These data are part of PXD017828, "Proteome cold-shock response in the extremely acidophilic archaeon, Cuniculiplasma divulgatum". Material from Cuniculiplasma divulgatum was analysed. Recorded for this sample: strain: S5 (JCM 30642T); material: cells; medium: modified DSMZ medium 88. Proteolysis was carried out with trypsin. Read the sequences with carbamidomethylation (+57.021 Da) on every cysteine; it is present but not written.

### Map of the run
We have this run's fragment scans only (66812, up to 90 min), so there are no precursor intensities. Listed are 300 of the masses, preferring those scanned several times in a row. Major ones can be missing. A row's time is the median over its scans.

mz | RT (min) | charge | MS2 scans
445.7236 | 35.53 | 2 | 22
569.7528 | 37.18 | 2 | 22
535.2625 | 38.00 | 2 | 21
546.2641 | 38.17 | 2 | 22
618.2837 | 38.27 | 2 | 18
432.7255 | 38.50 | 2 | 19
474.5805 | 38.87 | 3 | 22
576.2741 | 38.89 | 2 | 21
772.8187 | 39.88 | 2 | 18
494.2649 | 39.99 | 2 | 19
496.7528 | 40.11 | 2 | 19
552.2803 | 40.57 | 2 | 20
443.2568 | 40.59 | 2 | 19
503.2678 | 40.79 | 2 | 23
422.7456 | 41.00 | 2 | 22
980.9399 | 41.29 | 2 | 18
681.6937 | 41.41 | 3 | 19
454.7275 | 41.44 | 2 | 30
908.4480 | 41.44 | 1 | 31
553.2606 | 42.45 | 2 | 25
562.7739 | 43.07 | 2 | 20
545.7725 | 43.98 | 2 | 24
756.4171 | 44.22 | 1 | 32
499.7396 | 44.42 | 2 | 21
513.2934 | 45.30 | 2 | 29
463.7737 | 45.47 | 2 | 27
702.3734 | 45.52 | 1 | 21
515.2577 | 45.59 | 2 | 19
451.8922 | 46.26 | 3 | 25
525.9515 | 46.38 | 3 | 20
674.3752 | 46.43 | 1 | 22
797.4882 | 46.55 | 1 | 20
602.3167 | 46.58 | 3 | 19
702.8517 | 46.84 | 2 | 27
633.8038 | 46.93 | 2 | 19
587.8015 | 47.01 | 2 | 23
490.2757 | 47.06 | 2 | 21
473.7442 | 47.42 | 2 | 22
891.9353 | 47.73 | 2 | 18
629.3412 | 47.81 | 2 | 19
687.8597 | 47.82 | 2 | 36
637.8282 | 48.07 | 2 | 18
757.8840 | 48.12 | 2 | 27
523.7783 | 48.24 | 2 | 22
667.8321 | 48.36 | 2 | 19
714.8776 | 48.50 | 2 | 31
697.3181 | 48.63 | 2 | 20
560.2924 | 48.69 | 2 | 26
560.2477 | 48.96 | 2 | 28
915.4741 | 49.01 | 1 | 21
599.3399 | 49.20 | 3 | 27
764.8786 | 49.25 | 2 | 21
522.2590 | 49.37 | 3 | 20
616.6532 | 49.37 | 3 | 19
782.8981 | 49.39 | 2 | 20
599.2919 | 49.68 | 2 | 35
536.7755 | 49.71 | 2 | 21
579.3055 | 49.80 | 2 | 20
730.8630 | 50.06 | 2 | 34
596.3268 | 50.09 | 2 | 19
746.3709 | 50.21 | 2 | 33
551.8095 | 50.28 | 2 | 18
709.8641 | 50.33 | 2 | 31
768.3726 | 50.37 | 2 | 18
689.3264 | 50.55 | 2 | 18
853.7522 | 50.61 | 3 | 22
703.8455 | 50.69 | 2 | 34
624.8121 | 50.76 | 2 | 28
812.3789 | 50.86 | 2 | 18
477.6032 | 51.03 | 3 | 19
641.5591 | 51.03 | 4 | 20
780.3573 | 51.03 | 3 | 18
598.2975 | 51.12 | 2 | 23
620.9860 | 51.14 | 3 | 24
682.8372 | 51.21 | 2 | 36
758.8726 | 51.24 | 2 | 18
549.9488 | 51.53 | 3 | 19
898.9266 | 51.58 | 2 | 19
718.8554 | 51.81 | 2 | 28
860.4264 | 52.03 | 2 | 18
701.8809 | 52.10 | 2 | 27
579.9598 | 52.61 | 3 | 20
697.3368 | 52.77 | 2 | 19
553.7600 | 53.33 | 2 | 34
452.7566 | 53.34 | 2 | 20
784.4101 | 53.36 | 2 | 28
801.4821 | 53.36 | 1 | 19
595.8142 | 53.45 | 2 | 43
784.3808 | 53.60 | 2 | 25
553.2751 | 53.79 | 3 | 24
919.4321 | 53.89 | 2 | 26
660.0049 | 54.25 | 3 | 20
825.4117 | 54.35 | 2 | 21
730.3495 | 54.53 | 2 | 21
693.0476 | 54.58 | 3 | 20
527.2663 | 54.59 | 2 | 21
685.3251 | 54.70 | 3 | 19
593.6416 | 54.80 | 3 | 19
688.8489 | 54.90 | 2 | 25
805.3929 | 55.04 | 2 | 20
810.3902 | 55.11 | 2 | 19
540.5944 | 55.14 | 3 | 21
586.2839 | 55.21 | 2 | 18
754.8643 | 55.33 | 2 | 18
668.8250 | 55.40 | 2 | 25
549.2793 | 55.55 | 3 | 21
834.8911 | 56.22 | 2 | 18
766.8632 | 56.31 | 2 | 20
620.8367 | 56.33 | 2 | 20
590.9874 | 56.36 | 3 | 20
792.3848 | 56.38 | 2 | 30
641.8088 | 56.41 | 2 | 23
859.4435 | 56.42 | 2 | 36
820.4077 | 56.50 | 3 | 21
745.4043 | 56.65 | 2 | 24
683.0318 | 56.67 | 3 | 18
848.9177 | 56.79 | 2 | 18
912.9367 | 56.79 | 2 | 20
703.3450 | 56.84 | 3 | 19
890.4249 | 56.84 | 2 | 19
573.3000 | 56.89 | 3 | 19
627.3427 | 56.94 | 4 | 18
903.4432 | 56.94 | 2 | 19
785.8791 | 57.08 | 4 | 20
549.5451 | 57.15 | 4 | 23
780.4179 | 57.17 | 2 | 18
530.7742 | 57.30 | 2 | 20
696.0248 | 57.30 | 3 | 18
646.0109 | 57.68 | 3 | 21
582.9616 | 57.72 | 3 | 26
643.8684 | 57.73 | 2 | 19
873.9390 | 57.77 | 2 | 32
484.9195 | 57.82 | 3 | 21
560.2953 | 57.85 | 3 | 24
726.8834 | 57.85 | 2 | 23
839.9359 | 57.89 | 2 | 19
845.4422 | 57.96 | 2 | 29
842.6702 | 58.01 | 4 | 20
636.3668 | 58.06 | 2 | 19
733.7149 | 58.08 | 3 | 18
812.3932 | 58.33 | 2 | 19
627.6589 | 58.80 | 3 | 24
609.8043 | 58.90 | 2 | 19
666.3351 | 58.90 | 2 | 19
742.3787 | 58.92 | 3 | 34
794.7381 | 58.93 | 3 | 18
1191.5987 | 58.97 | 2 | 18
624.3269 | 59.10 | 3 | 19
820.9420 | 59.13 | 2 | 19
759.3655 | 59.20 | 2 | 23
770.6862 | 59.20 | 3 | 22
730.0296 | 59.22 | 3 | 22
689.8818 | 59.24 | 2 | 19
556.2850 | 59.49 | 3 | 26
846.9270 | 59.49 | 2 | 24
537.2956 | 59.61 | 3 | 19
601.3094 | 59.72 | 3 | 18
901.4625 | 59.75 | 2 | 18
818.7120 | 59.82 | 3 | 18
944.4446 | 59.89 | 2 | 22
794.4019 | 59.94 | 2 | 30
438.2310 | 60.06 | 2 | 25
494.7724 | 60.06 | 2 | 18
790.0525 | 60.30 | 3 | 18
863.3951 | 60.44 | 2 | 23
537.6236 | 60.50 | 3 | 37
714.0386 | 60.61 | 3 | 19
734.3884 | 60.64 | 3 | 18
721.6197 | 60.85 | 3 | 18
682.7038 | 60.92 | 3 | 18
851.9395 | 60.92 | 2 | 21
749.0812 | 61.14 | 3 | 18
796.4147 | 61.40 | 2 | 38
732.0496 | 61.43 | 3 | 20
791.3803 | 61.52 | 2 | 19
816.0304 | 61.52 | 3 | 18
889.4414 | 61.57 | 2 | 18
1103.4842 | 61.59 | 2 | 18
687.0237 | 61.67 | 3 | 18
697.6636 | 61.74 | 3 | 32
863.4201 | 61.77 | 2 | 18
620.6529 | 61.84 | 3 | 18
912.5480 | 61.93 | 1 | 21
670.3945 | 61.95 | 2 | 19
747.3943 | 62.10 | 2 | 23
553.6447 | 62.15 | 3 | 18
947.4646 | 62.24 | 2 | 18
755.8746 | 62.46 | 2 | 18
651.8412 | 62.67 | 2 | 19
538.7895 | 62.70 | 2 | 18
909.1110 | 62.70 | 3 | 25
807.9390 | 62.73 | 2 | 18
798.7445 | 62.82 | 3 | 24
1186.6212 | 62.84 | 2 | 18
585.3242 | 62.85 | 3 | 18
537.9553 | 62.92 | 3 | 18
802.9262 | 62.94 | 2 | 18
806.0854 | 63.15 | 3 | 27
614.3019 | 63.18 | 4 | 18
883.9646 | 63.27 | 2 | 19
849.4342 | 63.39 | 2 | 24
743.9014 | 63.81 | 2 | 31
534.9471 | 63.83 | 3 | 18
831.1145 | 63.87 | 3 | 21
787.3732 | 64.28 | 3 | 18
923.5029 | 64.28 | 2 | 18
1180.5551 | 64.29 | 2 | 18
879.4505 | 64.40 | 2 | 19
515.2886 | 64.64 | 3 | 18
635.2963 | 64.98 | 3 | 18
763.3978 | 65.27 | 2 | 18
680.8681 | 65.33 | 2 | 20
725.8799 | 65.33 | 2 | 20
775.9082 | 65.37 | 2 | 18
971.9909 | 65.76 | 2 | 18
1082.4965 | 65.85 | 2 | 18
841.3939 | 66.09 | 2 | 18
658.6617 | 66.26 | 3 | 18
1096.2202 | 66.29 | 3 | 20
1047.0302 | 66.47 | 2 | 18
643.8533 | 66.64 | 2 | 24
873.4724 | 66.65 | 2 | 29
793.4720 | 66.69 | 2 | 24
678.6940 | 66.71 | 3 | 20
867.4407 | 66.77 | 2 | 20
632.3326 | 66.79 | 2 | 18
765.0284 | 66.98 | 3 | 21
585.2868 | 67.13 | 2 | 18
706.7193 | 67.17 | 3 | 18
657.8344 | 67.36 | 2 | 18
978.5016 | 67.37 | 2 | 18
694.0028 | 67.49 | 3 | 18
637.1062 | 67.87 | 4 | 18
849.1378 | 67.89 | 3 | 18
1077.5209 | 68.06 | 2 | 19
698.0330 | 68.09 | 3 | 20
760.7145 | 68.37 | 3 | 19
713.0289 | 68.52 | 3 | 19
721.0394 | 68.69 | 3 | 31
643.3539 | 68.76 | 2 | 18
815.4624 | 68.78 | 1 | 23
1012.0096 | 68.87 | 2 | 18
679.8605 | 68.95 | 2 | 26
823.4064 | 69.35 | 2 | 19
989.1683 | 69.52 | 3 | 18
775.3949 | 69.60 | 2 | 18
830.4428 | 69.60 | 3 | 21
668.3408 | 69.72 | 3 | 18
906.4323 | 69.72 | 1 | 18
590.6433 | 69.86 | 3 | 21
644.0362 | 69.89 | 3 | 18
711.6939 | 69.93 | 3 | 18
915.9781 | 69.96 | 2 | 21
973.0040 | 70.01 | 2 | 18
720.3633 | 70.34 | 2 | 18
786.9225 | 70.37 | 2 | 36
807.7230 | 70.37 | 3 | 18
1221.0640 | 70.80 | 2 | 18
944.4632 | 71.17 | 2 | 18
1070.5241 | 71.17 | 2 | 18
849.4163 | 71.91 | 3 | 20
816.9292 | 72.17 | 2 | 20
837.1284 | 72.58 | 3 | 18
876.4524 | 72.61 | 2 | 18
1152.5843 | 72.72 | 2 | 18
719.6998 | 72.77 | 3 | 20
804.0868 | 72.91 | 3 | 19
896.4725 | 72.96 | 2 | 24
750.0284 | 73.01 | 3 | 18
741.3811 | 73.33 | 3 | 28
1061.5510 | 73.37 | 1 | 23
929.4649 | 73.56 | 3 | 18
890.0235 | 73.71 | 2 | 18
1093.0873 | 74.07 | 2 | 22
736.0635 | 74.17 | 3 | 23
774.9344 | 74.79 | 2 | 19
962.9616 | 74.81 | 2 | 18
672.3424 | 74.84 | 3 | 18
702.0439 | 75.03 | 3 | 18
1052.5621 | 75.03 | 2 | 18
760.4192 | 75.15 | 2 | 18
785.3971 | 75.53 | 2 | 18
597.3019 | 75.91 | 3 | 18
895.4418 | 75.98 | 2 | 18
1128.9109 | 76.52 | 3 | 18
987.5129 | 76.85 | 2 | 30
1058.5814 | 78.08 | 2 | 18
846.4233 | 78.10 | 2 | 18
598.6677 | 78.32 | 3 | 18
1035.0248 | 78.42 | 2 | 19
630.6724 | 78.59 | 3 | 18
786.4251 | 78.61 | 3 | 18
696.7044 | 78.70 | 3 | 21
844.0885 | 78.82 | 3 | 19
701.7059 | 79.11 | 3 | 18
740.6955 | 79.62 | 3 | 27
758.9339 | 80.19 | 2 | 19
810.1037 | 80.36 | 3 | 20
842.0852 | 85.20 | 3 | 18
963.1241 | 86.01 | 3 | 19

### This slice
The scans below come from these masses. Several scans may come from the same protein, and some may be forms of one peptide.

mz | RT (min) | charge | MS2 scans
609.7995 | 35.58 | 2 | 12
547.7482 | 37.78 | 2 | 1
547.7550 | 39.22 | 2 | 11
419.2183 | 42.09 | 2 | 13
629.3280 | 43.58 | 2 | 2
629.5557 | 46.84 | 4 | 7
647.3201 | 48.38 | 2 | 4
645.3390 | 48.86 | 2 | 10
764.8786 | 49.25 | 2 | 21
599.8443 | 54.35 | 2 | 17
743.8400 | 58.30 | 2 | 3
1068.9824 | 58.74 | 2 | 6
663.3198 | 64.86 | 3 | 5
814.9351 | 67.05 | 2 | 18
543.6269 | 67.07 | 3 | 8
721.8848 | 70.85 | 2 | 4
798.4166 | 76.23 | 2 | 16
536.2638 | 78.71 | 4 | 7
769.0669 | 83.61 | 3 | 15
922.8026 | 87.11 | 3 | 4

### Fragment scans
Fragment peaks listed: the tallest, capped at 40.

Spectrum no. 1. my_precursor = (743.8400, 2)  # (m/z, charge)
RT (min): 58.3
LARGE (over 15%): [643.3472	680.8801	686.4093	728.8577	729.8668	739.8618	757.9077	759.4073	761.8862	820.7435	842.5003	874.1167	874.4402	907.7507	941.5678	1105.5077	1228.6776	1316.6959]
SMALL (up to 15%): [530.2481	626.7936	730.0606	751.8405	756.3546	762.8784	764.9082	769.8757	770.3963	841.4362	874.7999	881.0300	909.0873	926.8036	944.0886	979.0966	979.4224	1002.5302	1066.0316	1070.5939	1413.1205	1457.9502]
Leading candidate: YAFPCVDNPEFK (confidence 60%)
Peak assignments:
1105.51 → y9
626.79 → y10++

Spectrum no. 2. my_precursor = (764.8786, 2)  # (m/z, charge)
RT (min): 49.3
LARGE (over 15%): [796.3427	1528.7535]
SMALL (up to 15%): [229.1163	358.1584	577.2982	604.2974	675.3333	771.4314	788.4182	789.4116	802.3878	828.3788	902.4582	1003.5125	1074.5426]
Leading candidate: EVEPATNLADDINK (confidence 90%)
Peak assignments:
604.30 → y5
675.33 → y6
788.42 → y7
902.46 → y8
1003.51 → y9
1074.54 → y10
229.12 → b2
358.16 → b3
577.30 → y11-H2O++
1528.75 → p

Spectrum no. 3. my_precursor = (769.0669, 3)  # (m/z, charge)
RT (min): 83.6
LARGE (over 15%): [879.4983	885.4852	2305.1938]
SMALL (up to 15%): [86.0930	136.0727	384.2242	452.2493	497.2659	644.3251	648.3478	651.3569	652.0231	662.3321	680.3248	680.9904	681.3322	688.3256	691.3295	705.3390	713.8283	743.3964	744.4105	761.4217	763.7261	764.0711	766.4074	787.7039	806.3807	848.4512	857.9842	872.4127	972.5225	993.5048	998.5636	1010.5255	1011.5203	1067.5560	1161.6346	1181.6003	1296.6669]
Leading candidate: KIDSFGISYLNGMLNSLGTFK (confidence 99%)
Peak assignments:
452.25 → y4
766.41 → y7
879.50 → y8
1010.53 → y9
1067.56 → y10
1181.60 → y11
648.35 → b6
761.42 → b7
848.45 → b8
1011.52 → b9
497.27 → y9-NH3++
743.40 → b7-H2O
993.50 → b9-H2O
705.34 → b13-NH3++
2305.19 → p

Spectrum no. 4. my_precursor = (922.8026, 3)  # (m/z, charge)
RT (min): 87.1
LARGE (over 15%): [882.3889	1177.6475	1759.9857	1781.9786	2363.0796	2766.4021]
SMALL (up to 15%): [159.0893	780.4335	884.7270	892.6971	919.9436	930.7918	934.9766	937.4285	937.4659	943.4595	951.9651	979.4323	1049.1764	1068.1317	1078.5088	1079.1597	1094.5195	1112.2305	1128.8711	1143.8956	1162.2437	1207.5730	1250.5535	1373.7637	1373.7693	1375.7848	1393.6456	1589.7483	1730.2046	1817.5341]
Leading candidate: FFLDGSPDNTLWPVPLTVVYSDGVK (confidence 60%)
Peak assignments:
1177.65 → y11
1373.77 → y13
780.43 → y14++
1207.57 → b11
1393.65 → b12
1589.75 → b14
2766.40 → p
159.09 → imm W

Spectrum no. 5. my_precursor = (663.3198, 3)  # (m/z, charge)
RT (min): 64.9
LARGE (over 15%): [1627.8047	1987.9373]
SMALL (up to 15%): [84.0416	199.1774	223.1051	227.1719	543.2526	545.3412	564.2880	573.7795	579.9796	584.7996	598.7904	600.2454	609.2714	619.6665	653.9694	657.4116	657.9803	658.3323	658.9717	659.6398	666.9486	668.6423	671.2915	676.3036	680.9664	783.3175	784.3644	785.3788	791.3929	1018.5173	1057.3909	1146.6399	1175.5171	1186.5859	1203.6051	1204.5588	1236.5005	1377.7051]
Leading candidate: GHSFGNAIGQNLWESIEK picked at isotope +1 (confidence 70%)
Peak assignments:
791.39 → y6
1018.52 → y8
1203.61 → y10
600.25 → b6
671.29 → b7
784.36 → b8
598.79 → b12++
1186.59 → y10-NH3

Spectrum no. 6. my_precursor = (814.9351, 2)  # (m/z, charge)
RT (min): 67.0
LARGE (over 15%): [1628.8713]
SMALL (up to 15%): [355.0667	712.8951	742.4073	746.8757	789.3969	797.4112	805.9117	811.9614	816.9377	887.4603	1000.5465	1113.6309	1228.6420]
Leading candidate: FGPVDILVNNAGIDGK (confidence 90%)
Peak assignments:
887.46 → y9
1000.55 → y10
1113.63 → y11
712.90 → y14++
742.41 → b7
1628.87 → p

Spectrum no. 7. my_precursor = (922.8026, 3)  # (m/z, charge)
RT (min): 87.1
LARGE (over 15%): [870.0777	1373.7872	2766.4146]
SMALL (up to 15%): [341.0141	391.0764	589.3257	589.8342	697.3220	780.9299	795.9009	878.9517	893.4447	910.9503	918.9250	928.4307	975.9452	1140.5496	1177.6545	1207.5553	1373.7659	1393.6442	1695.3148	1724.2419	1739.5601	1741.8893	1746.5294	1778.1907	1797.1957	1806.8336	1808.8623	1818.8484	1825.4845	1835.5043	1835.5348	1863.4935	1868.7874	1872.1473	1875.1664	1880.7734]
Leading candidate: FFLDGSPDNTLWPVPLTVVYSDGVK (confidence 60%)
Peak assignments:
1177.65 → y11
589.33 → y11++
1373.77 → y13
1207.56 → b11
1393.64 → b12
2766.41 → p

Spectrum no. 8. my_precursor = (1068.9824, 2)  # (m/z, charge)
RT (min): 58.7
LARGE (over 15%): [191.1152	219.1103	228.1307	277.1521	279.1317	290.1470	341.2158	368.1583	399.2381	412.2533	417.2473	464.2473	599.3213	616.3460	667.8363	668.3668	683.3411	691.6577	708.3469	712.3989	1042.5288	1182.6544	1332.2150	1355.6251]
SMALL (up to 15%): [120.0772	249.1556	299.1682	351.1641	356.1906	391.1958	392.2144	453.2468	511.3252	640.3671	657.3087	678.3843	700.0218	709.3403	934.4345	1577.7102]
Leading candidate: VTMDIPSDYDGISNMPPER (confidence 60%)
Peak assignments:
1577.71 → y14

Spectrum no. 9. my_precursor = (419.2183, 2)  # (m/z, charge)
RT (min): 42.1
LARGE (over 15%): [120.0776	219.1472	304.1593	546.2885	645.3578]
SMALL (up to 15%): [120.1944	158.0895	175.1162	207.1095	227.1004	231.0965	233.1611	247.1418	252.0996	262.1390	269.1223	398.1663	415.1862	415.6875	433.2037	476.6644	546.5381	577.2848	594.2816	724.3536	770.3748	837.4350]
Leading candidate: IFSDIDK (confidence 65%) / LFSDIDK (confidence 5%)
Peak assignments under the best match:
262.14 → y2
577.28 → y5
724.35 → y6
233.16 → a2
837.44 → p

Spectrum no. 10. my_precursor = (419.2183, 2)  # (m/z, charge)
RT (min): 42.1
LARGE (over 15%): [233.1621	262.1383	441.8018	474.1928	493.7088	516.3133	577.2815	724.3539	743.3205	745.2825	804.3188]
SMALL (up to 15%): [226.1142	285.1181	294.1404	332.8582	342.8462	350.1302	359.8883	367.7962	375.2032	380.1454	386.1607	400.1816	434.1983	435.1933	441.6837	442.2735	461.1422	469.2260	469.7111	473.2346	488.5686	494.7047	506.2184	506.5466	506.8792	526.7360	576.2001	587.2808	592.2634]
Leading candidate: IFSDIDK (confidence 55%) / LFSDIDK (confidence 5%)
Peak assignments under the best match:
262.14 → y2
577.28 → y5
724.35 → y6
233.16 → a2

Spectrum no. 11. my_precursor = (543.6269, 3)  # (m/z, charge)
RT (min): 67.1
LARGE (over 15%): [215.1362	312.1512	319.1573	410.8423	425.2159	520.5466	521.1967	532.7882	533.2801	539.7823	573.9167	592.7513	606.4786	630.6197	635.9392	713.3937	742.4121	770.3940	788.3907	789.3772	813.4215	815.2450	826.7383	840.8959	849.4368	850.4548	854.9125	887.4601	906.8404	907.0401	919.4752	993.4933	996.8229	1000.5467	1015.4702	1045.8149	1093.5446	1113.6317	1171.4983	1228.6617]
Same neutral mass as scan 6, at another charge and at about the same time. The peaks in common include that scan's b7, y9, y10 and y11.
Leading candidate: FGPVDILVNNAGIDGK (confidence 90%)
Peak assignments:
319.16 → y3
788.39 → y8
887.46 → y9
1000.55 → y10
1113.63 → y11
1228.66 → y12
742.41 → b7
770.39 → y8-H2O

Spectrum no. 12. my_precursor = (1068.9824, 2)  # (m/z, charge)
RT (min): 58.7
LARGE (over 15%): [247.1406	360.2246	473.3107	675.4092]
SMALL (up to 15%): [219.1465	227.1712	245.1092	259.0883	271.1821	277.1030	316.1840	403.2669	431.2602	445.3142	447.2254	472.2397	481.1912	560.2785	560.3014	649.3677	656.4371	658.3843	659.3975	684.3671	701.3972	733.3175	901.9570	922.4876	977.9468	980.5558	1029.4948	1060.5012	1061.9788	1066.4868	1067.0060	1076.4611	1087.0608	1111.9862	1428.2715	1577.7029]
Leading candidate: VTMDIPSDYDGISNMPPER (confidence 60%)
Peak assignments:
1577.70 → y14
560.28 → b5

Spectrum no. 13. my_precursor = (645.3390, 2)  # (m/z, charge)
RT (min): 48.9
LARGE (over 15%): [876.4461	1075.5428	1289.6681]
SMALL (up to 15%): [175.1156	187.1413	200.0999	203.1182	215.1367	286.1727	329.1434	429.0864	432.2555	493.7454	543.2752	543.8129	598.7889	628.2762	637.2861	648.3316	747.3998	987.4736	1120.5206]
Leading candidate: TLAQEVSESGIR (confidence 99%)
Peak assignments:
175.12 → y1
432.26 → y4
648.33 → y6
747.40 → y7
876.45 → y8
1075.54 → y10
215.14 → b2
286.17 → b3
543.28 → b5
987.47 → y9-NH3
493.75 → y9-H2O++
187.14 → a2
1289.67 → p
329.14 → int(AQE)

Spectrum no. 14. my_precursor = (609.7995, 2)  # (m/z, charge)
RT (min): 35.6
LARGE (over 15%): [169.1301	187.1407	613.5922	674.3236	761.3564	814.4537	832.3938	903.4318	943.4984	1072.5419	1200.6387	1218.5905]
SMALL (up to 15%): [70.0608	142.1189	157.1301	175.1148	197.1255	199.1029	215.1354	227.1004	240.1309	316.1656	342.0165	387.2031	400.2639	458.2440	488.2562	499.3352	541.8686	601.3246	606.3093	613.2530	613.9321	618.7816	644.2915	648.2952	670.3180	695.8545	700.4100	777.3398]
Leading candidate: AIMAASGEAQNR (confidence 90%)
Peak assignments:
488.26 → y4
674.32 → y6
761.36 → y7
832.39 → y8
903.43 → y9
316.17 → b3
387.20 → b4
458.24 → b5
1218.59 → p

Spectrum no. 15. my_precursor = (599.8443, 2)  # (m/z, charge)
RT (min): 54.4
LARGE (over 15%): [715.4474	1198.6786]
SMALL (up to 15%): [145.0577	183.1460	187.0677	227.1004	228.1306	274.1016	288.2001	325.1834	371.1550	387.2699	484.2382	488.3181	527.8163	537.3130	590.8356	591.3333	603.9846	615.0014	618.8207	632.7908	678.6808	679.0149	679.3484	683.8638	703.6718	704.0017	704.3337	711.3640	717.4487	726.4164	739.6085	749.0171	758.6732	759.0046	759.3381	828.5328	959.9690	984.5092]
Leading candidate: SGEPINITVIR (confidence 99%)
Peak assignments:
288.20 → y2
387.27 → y3
488.32 → y4
715.45 → y6
828.53 → y7
527.82 → y9++
274.10 → b3
371.16 → b4
484.24 → b5
711.36 → b7
590.84 → p-H2O++
591.33 → p-NH3++
1198.68 → p
325.18 → int(PIN)

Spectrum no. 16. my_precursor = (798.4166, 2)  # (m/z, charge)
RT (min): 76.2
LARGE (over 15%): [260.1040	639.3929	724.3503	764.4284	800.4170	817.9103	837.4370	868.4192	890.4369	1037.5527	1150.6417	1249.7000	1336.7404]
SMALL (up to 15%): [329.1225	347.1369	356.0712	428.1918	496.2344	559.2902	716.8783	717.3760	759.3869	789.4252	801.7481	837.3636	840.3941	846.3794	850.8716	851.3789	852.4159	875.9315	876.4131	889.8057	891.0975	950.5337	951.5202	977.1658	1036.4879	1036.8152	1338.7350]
Leading candidate: MQSVLSLIDLDYAK (confidence 99%)
Peak assignments:
496.23 → y4
724.35 → y6
837.44 → y7
950.53 → y8
1037.55 → y9
1150.64 → y10
1249.70 → y11
1336.74 → y12
260.10 → b2
347.14 → b3
559.29 → b5
329.12 → b3-H2O
428.19 → b4-H2O
789.43 → p-H2O++

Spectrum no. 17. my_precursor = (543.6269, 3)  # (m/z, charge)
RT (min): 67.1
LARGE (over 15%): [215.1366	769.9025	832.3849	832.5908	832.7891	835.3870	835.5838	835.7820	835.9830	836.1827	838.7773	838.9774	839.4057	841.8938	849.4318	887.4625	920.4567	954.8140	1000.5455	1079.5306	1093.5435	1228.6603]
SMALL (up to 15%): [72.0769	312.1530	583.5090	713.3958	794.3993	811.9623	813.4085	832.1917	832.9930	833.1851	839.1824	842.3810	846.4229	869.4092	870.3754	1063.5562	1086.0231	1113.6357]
Same precursor as scan 11 and at about the same time. The peaks in common include scan 11's y9, y10, y11 and y12.
Leading candidate: FGPVDILVNNAGIDGK (confidence 90%)
Peak assignments:
887.46 → y9
1000.55 → y10
1113.64 → y11
1228.66 → y12

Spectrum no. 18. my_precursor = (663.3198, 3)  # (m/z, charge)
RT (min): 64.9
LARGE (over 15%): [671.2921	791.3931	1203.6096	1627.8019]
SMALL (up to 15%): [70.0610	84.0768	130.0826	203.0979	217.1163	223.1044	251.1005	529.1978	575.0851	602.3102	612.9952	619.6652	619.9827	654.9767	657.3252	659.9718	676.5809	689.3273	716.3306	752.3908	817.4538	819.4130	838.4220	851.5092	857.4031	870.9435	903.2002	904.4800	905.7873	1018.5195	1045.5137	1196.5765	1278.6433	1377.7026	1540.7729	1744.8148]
Leading candidate: GHSFGNAIGQNLWESIEK picked at isotope +1 (confidence 75%)
Peak assignments:
791.39 → y6
904.48 → y7
1018.52 → y8
1203.61 → y10
602.31 → y10++
671.29 → b7
1196.58 → b12
1540.77 → y14-H2O
657.33 → p-NH3+++

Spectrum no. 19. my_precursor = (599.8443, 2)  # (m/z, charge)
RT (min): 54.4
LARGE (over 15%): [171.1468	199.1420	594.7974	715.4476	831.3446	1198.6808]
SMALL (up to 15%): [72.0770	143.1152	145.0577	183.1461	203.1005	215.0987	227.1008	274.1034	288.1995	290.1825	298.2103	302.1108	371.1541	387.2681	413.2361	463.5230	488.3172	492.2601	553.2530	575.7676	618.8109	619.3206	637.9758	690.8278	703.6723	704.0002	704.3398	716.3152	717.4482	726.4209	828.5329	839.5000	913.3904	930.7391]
Same precursor as scan 15 and at about the same time. Shared peaks include that scan's b3, b4, y2, y3, y4, y6 and y7.
Leading candidate: SGEPINITVIR (confidence 99%)
Peak assignments:
288.20 → y2
387.27 → y3
488.32 → y4
715.45 → y6
828.53 → y7
274.10 → b3
371.15 → b4
1198.68 → p

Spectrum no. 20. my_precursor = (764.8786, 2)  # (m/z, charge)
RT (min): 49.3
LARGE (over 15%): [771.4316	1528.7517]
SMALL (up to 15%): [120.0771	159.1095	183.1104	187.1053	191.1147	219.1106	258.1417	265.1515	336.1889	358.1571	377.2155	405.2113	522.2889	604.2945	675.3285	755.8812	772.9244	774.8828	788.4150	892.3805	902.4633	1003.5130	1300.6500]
The same precursor as scan 2 and at about the same time. Recurring here: that scan's b3, y5, y6, y7, y8 and y9.
Leading candidate: EVEPATNLADDINK (confidence 90%)
Peak assignments:
604.29 → y5
675.33 → y6
788.42 → y7
902.46 → y8
1003.51 → y9
1300.65 → y12
358.16 → b3
755.88 → p-H2O++
1528.75 → p

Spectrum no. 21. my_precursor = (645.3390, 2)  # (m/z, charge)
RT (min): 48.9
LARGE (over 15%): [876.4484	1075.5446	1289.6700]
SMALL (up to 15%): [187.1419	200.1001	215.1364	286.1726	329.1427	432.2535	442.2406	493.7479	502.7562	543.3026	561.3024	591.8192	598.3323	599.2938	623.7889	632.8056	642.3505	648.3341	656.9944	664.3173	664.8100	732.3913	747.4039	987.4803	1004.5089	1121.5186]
The same precursor as scan 13 and at about the same time. The peaks in common include scan 13's y6, y7, y8 and y10.
Leading candidate: TLAQEVSESGIR (confidence 99%)
Peak assignments:
561.30 → y5
648.33 → y6
747.40 → y7
876.45 → y8
1004.51 → y9
502.76 → y9++
1075.54 → y10
642.35 → b6
987.48 → y9-NH3
493.75 → y9-H2O++
1289.67 → p

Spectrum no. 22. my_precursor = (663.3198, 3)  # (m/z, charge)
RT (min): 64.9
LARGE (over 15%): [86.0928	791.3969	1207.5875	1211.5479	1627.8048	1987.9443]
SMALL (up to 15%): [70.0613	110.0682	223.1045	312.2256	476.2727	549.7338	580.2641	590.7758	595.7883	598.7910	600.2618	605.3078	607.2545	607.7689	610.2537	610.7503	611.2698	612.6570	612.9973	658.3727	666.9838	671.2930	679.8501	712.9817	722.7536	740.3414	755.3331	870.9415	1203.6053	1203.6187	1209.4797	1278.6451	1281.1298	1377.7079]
Leading candidate: GHSFGNAIGQNLWESIEK picked at isotope +1 (confidence 65%) / GHSFGNAIGQN[Deamidated]LWESIEK (confidence 10%)
Peak assignments under the best match:
476.27 → y4
791.40 → y6
1203.61 → y10
600.26 → b6
671.29 → b7
598.79 → b12++

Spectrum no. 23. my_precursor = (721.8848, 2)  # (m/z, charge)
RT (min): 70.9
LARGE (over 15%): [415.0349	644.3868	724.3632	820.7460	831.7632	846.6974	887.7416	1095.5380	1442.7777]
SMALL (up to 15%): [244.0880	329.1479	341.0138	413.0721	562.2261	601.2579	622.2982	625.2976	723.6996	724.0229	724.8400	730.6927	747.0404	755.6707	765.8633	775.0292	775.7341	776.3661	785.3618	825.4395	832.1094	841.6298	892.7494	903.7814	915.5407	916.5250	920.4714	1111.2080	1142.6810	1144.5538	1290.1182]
Leading candidate: GNENLTAVWGLIR (confidence 90%)
Peak assignments:
644.39 → y5
915.54 → y8
1142.68 → y10
1442.78 → p

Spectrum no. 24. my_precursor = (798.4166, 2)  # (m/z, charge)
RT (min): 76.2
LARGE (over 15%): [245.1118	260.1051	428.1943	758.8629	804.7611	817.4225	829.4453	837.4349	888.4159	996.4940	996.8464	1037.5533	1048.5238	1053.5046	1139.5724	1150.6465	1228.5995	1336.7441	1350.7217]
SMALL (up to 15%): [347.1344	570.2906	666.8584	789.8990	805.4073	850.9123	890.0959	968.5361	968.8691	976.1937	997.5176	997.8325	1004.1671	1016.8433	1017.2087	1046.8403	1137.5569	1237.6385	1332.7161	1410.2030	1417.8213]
Same precursor as scan 16 and at about the same time. Shared peaks include scan 16's b2, b3, y7, y9, y10 and y12.
Leading candidate: MQSVLSLIDLDYAK (confidence 90%)
Peak assignments:
837.43 → y7
1037.55 → y9
1150.65 → y10
1336.74 → y12
260.11 → b2
347.13 → b3
428.19 → b4-H2O
789.90 → p-NH3++

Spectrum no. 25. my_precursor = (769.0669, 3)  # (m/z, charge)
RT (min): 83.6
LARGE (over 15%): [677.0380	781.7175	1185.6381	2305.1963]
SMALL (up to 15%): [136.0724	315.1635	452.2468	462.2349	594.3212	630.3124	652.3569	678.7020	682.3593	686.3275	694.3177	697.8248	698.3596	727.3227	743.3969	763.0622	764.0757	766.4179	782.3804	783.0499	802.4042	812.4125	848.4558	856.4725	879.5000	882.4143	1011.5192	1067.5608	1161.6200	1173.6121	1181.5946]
The same precursor as scan 3 and at about the same time. Shared peaks include that scan's b8, b9, y4, y7, y8, y10 and y11.
Leading candidate: KIDSFGISYLNGMLNSLGTFK (confidence 90%)
Peak assignments:
452.25 → y4
652.36 → y6
766.42 → y7
879.50 → y8
1067.56 → y10
1181.59 → y11
848.46 → b8
1011.52 → b9
630.31 → b6-H2O
743.40 → b7-H2O
763.06 → p-H2O+++
2305.20 → p

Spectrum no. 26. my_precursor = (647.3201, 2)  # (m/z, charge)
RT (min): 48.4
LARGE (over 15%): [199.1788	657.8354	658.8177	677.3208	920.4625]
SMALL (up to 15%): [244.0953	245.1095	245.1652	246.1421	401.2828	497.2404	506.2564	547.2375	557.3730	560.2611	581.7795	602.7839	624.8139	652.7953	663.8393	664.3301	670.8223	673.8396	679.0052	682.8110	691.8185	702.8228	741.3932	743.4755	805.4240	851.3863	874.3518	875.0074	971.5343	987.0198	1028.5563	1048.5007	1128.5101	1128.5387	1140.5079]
Leading candidate: VKYDGELNENI (confidence 70%)
Peak assignments:
246.14 → y2
506.26 → b4
805.42 → b7
1048.50 → b9
581.78 → b10++

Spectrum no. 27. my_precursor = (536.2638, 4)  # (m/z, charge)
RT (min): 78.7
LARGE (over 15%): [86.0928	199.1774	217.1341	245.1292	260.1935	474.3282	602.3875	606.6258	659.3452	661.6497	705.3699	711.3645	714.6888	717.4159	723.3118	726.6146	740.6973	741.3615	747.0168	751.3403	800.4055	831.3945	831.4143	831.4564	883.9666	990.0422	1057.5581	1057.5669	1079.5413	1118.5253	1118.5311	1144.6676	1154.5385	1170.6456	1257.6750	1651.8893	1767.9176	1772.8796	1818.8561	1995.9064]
Leading candidate: no confident match

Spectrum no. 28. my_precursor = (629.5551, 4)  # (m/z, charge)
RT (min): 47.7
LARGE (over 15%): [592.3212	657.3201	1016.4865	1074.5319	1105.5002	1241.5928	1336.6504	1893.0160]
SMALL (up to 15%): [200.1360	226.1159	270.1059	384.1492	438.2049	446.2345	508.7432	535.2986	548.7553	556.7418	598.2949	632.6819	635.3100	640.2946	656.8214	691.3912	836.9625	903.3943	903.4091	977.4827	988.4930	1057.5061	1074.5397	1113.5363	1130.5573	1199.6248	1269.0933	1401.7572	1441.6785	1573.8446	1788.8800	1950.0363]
Leading candidate: GGSILRMIEAFVEPDNFRNGVR, carrying a calcium ion in place of two protons (+37.947 Da) at an undetermined site (confidence 30%)
Peak assignments:
977.48 → y8
1074.54 → y9
656.82 → b12++
1441.68 → b13
1057.51 → y9-NH3
598.29 → b11-H2O++

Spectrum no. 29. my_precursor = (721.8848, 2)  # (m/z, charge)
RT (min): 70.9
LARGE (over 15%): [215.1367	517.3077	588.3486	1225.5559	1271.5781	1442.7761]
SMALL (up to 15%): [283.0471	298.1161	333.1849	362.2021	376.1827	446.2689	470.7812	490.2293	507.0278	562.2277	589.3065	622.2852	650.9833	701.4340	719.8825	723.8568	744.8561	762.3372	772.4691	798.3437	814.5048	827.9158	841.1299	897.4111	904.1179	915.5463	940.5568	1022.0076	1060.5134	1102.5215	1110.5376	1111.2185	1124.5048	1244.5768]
Leading candidate: GNENLTAVWGLIR (confidence 60%)
Peak assignments:
814.50 → y7
915.55 → y8
1442.78 → p

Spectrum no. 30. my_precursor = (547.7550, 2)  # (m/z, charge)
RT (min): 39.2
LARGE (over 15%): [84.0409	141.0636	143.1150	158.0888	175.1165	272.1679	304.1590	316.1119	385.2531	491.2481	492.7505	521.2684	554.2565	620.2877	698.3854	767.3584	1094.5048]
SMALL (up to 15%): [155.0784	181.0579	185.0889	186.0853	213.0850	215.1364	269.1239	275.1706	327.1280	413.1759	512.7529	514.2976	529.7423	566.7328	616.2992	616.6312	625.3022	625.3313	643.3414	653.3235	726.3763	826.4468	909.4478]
Leading candidate: ETPFETDQK (confidence 90%)
Peak assignments:
275.17 → y2
491.25 → y4
620.29 → y5
767.36 → y6
213.09 → b2-H2O
1094.50 → p

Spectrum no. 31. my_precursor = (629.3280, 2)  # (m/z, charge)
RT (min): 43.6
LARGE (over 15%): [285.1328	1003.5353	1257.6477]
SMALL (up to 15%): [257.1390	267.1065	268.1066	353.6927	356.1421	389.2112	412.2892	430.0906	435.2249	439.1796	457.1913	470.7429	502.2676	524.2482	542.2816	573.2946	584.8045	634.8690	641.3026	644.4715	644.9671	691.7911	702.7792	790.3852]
Leading candidate: HEEKPIYLASA (confidence 55%)
Peak assignments:
267.11 → b2
524.25 → b4
584.80 → b10++
1257.65 → p

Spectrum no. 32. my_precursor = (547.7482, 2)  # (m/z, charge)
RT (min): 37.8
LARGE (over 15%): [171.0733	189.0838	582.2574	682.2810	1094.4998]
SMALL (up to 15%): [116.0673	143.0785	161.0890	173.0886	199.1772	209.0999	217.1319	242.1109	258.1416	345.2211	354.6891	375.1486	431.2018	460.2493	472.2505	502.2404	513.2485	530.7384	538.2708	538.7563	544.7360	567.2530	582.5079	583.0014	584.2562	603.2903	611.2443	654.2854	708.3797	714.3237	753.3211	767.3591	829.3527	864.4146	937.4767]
Leading candidate: ETPFETDQK (confidence 90%)
Peak assignments:
767.36 → y6
864.41 → y7
258.14 → y2-NH3
538.76 → p-H2O++
1094.50 → p

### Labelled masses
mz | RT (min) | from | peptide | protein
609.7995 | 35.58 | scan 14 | AIMAASGEAQNR | Aminopeptidase (A0A1N5T8T2)
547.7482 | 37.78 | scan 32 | ETPFETDQK | Aminopeptidase (A0A1N5T8T2)
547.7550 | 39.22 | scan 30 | ETPFETDQK | Aminopeptidase (A0A1N5T8T2)
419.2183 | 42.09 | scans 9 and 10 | IFSDIDK (uncertain) | Short-chain dehydrogenase/reductase SDR (A0A1N5WJG8), if the peptide is right
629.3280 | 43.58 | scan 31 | HEEKPIYLASA (uncertain) | Aminopeptidase (A0A1N5T8T2), if the peptide is right
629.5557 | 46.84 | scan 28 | GGSILRMIEAFVEPDNFRNGVR with a calcium ion in place of two protons (+37.947 Da); the site is not settled (only a guess) | Aminopeptidase (A0A1N5T8T2), if the peptide is right
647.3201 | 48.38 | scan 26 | VKYDGELNENI (uncertain) | Aminopeptidase (A0A1N5T8T2), if the peptide is right
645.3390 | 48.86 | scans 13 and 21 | TLAQEVSESGIR | Short-chain dehydrogenase/reductase SDR (A0A1N5WJG8)
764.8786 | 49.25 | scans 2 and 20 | EVEPATNLADDINK | Short-chain dehydrogenase/reductase SDR (A0A1N5WJG8)
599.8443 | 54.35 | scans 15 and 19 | SGEPINITVIR | Aminopeptidase (A0A1N5T8T2)
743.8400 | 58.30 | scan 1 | YAFPCVDNPEFK (uncertain) | Aminopeptidase (A0A1N5T8T2), if the peptide is right
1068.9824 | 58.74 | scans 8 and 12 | VTMDIPSDYDGISNMPPER (uncertain) | Aminopeptidase (A0A1N5T8T2), if the peptide is right
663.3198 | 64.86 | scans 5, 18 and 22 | GHSFGNAIGQNLWESIEK picked at isotope +1 (uncertain) | Aminopeptidase (A0A1N5T8T2), if the peptide is right
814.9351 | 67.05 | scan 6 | FGPVDILVNNAGIDGK | Short-chain dehydrogenase/reductase SDR (A0A1N5WJG8)
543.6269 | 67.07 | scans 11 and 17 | FGPVDILVNNAGIDGK | Short-chain dehydrogenase/reductase SDR (A0A1N5WJG8)
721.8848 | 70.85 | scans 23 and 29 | GNENLTAVWGLIR | Aminopeptidase (A0A1N5T8T2)
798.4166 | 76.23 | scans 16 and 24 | MQSVLSLIDLDYAK | Aminopeptidase (A0A1N5T8T2)
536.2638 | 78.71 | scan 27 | no label | -
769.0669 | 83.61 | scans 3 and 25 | KIDSFGISYLNGMLNSLGTFK | Aminopeptidase (A0A1N5T8T2)
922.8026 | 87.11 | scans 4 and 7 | FFLDGSPDNTLWPVPLTVVYSDGVK (uncertain) | Aminopeptidase (A0A1N5T8T2), if the peptide is right

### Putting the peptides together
- Scans 2, 6, 11, 13, 17, 20 and 21: 3 peptides of Short-chain dehydrogenase/reductase SDR (CSP5_1858, A0A1N5WJG8). These scans cover residues 54-67, 96-111 and 184-195 of its 273 residues. Scans 9 and 10 may belong here too.
- Scans 3, 14, 15, 16, 19, 23, 24, 25, 30 and 32: 6 peptides of Aminopeptidase (CSP5_0502, A0A1N5T8T2). These scans cover residues 52-60, 576-607, 610-623, 682-694 and 706-717 of its 792 residues. Scans 1, 4, 5, 7, 8, 12, 18, 22, 26, 28, 29 and 31 may belong here too.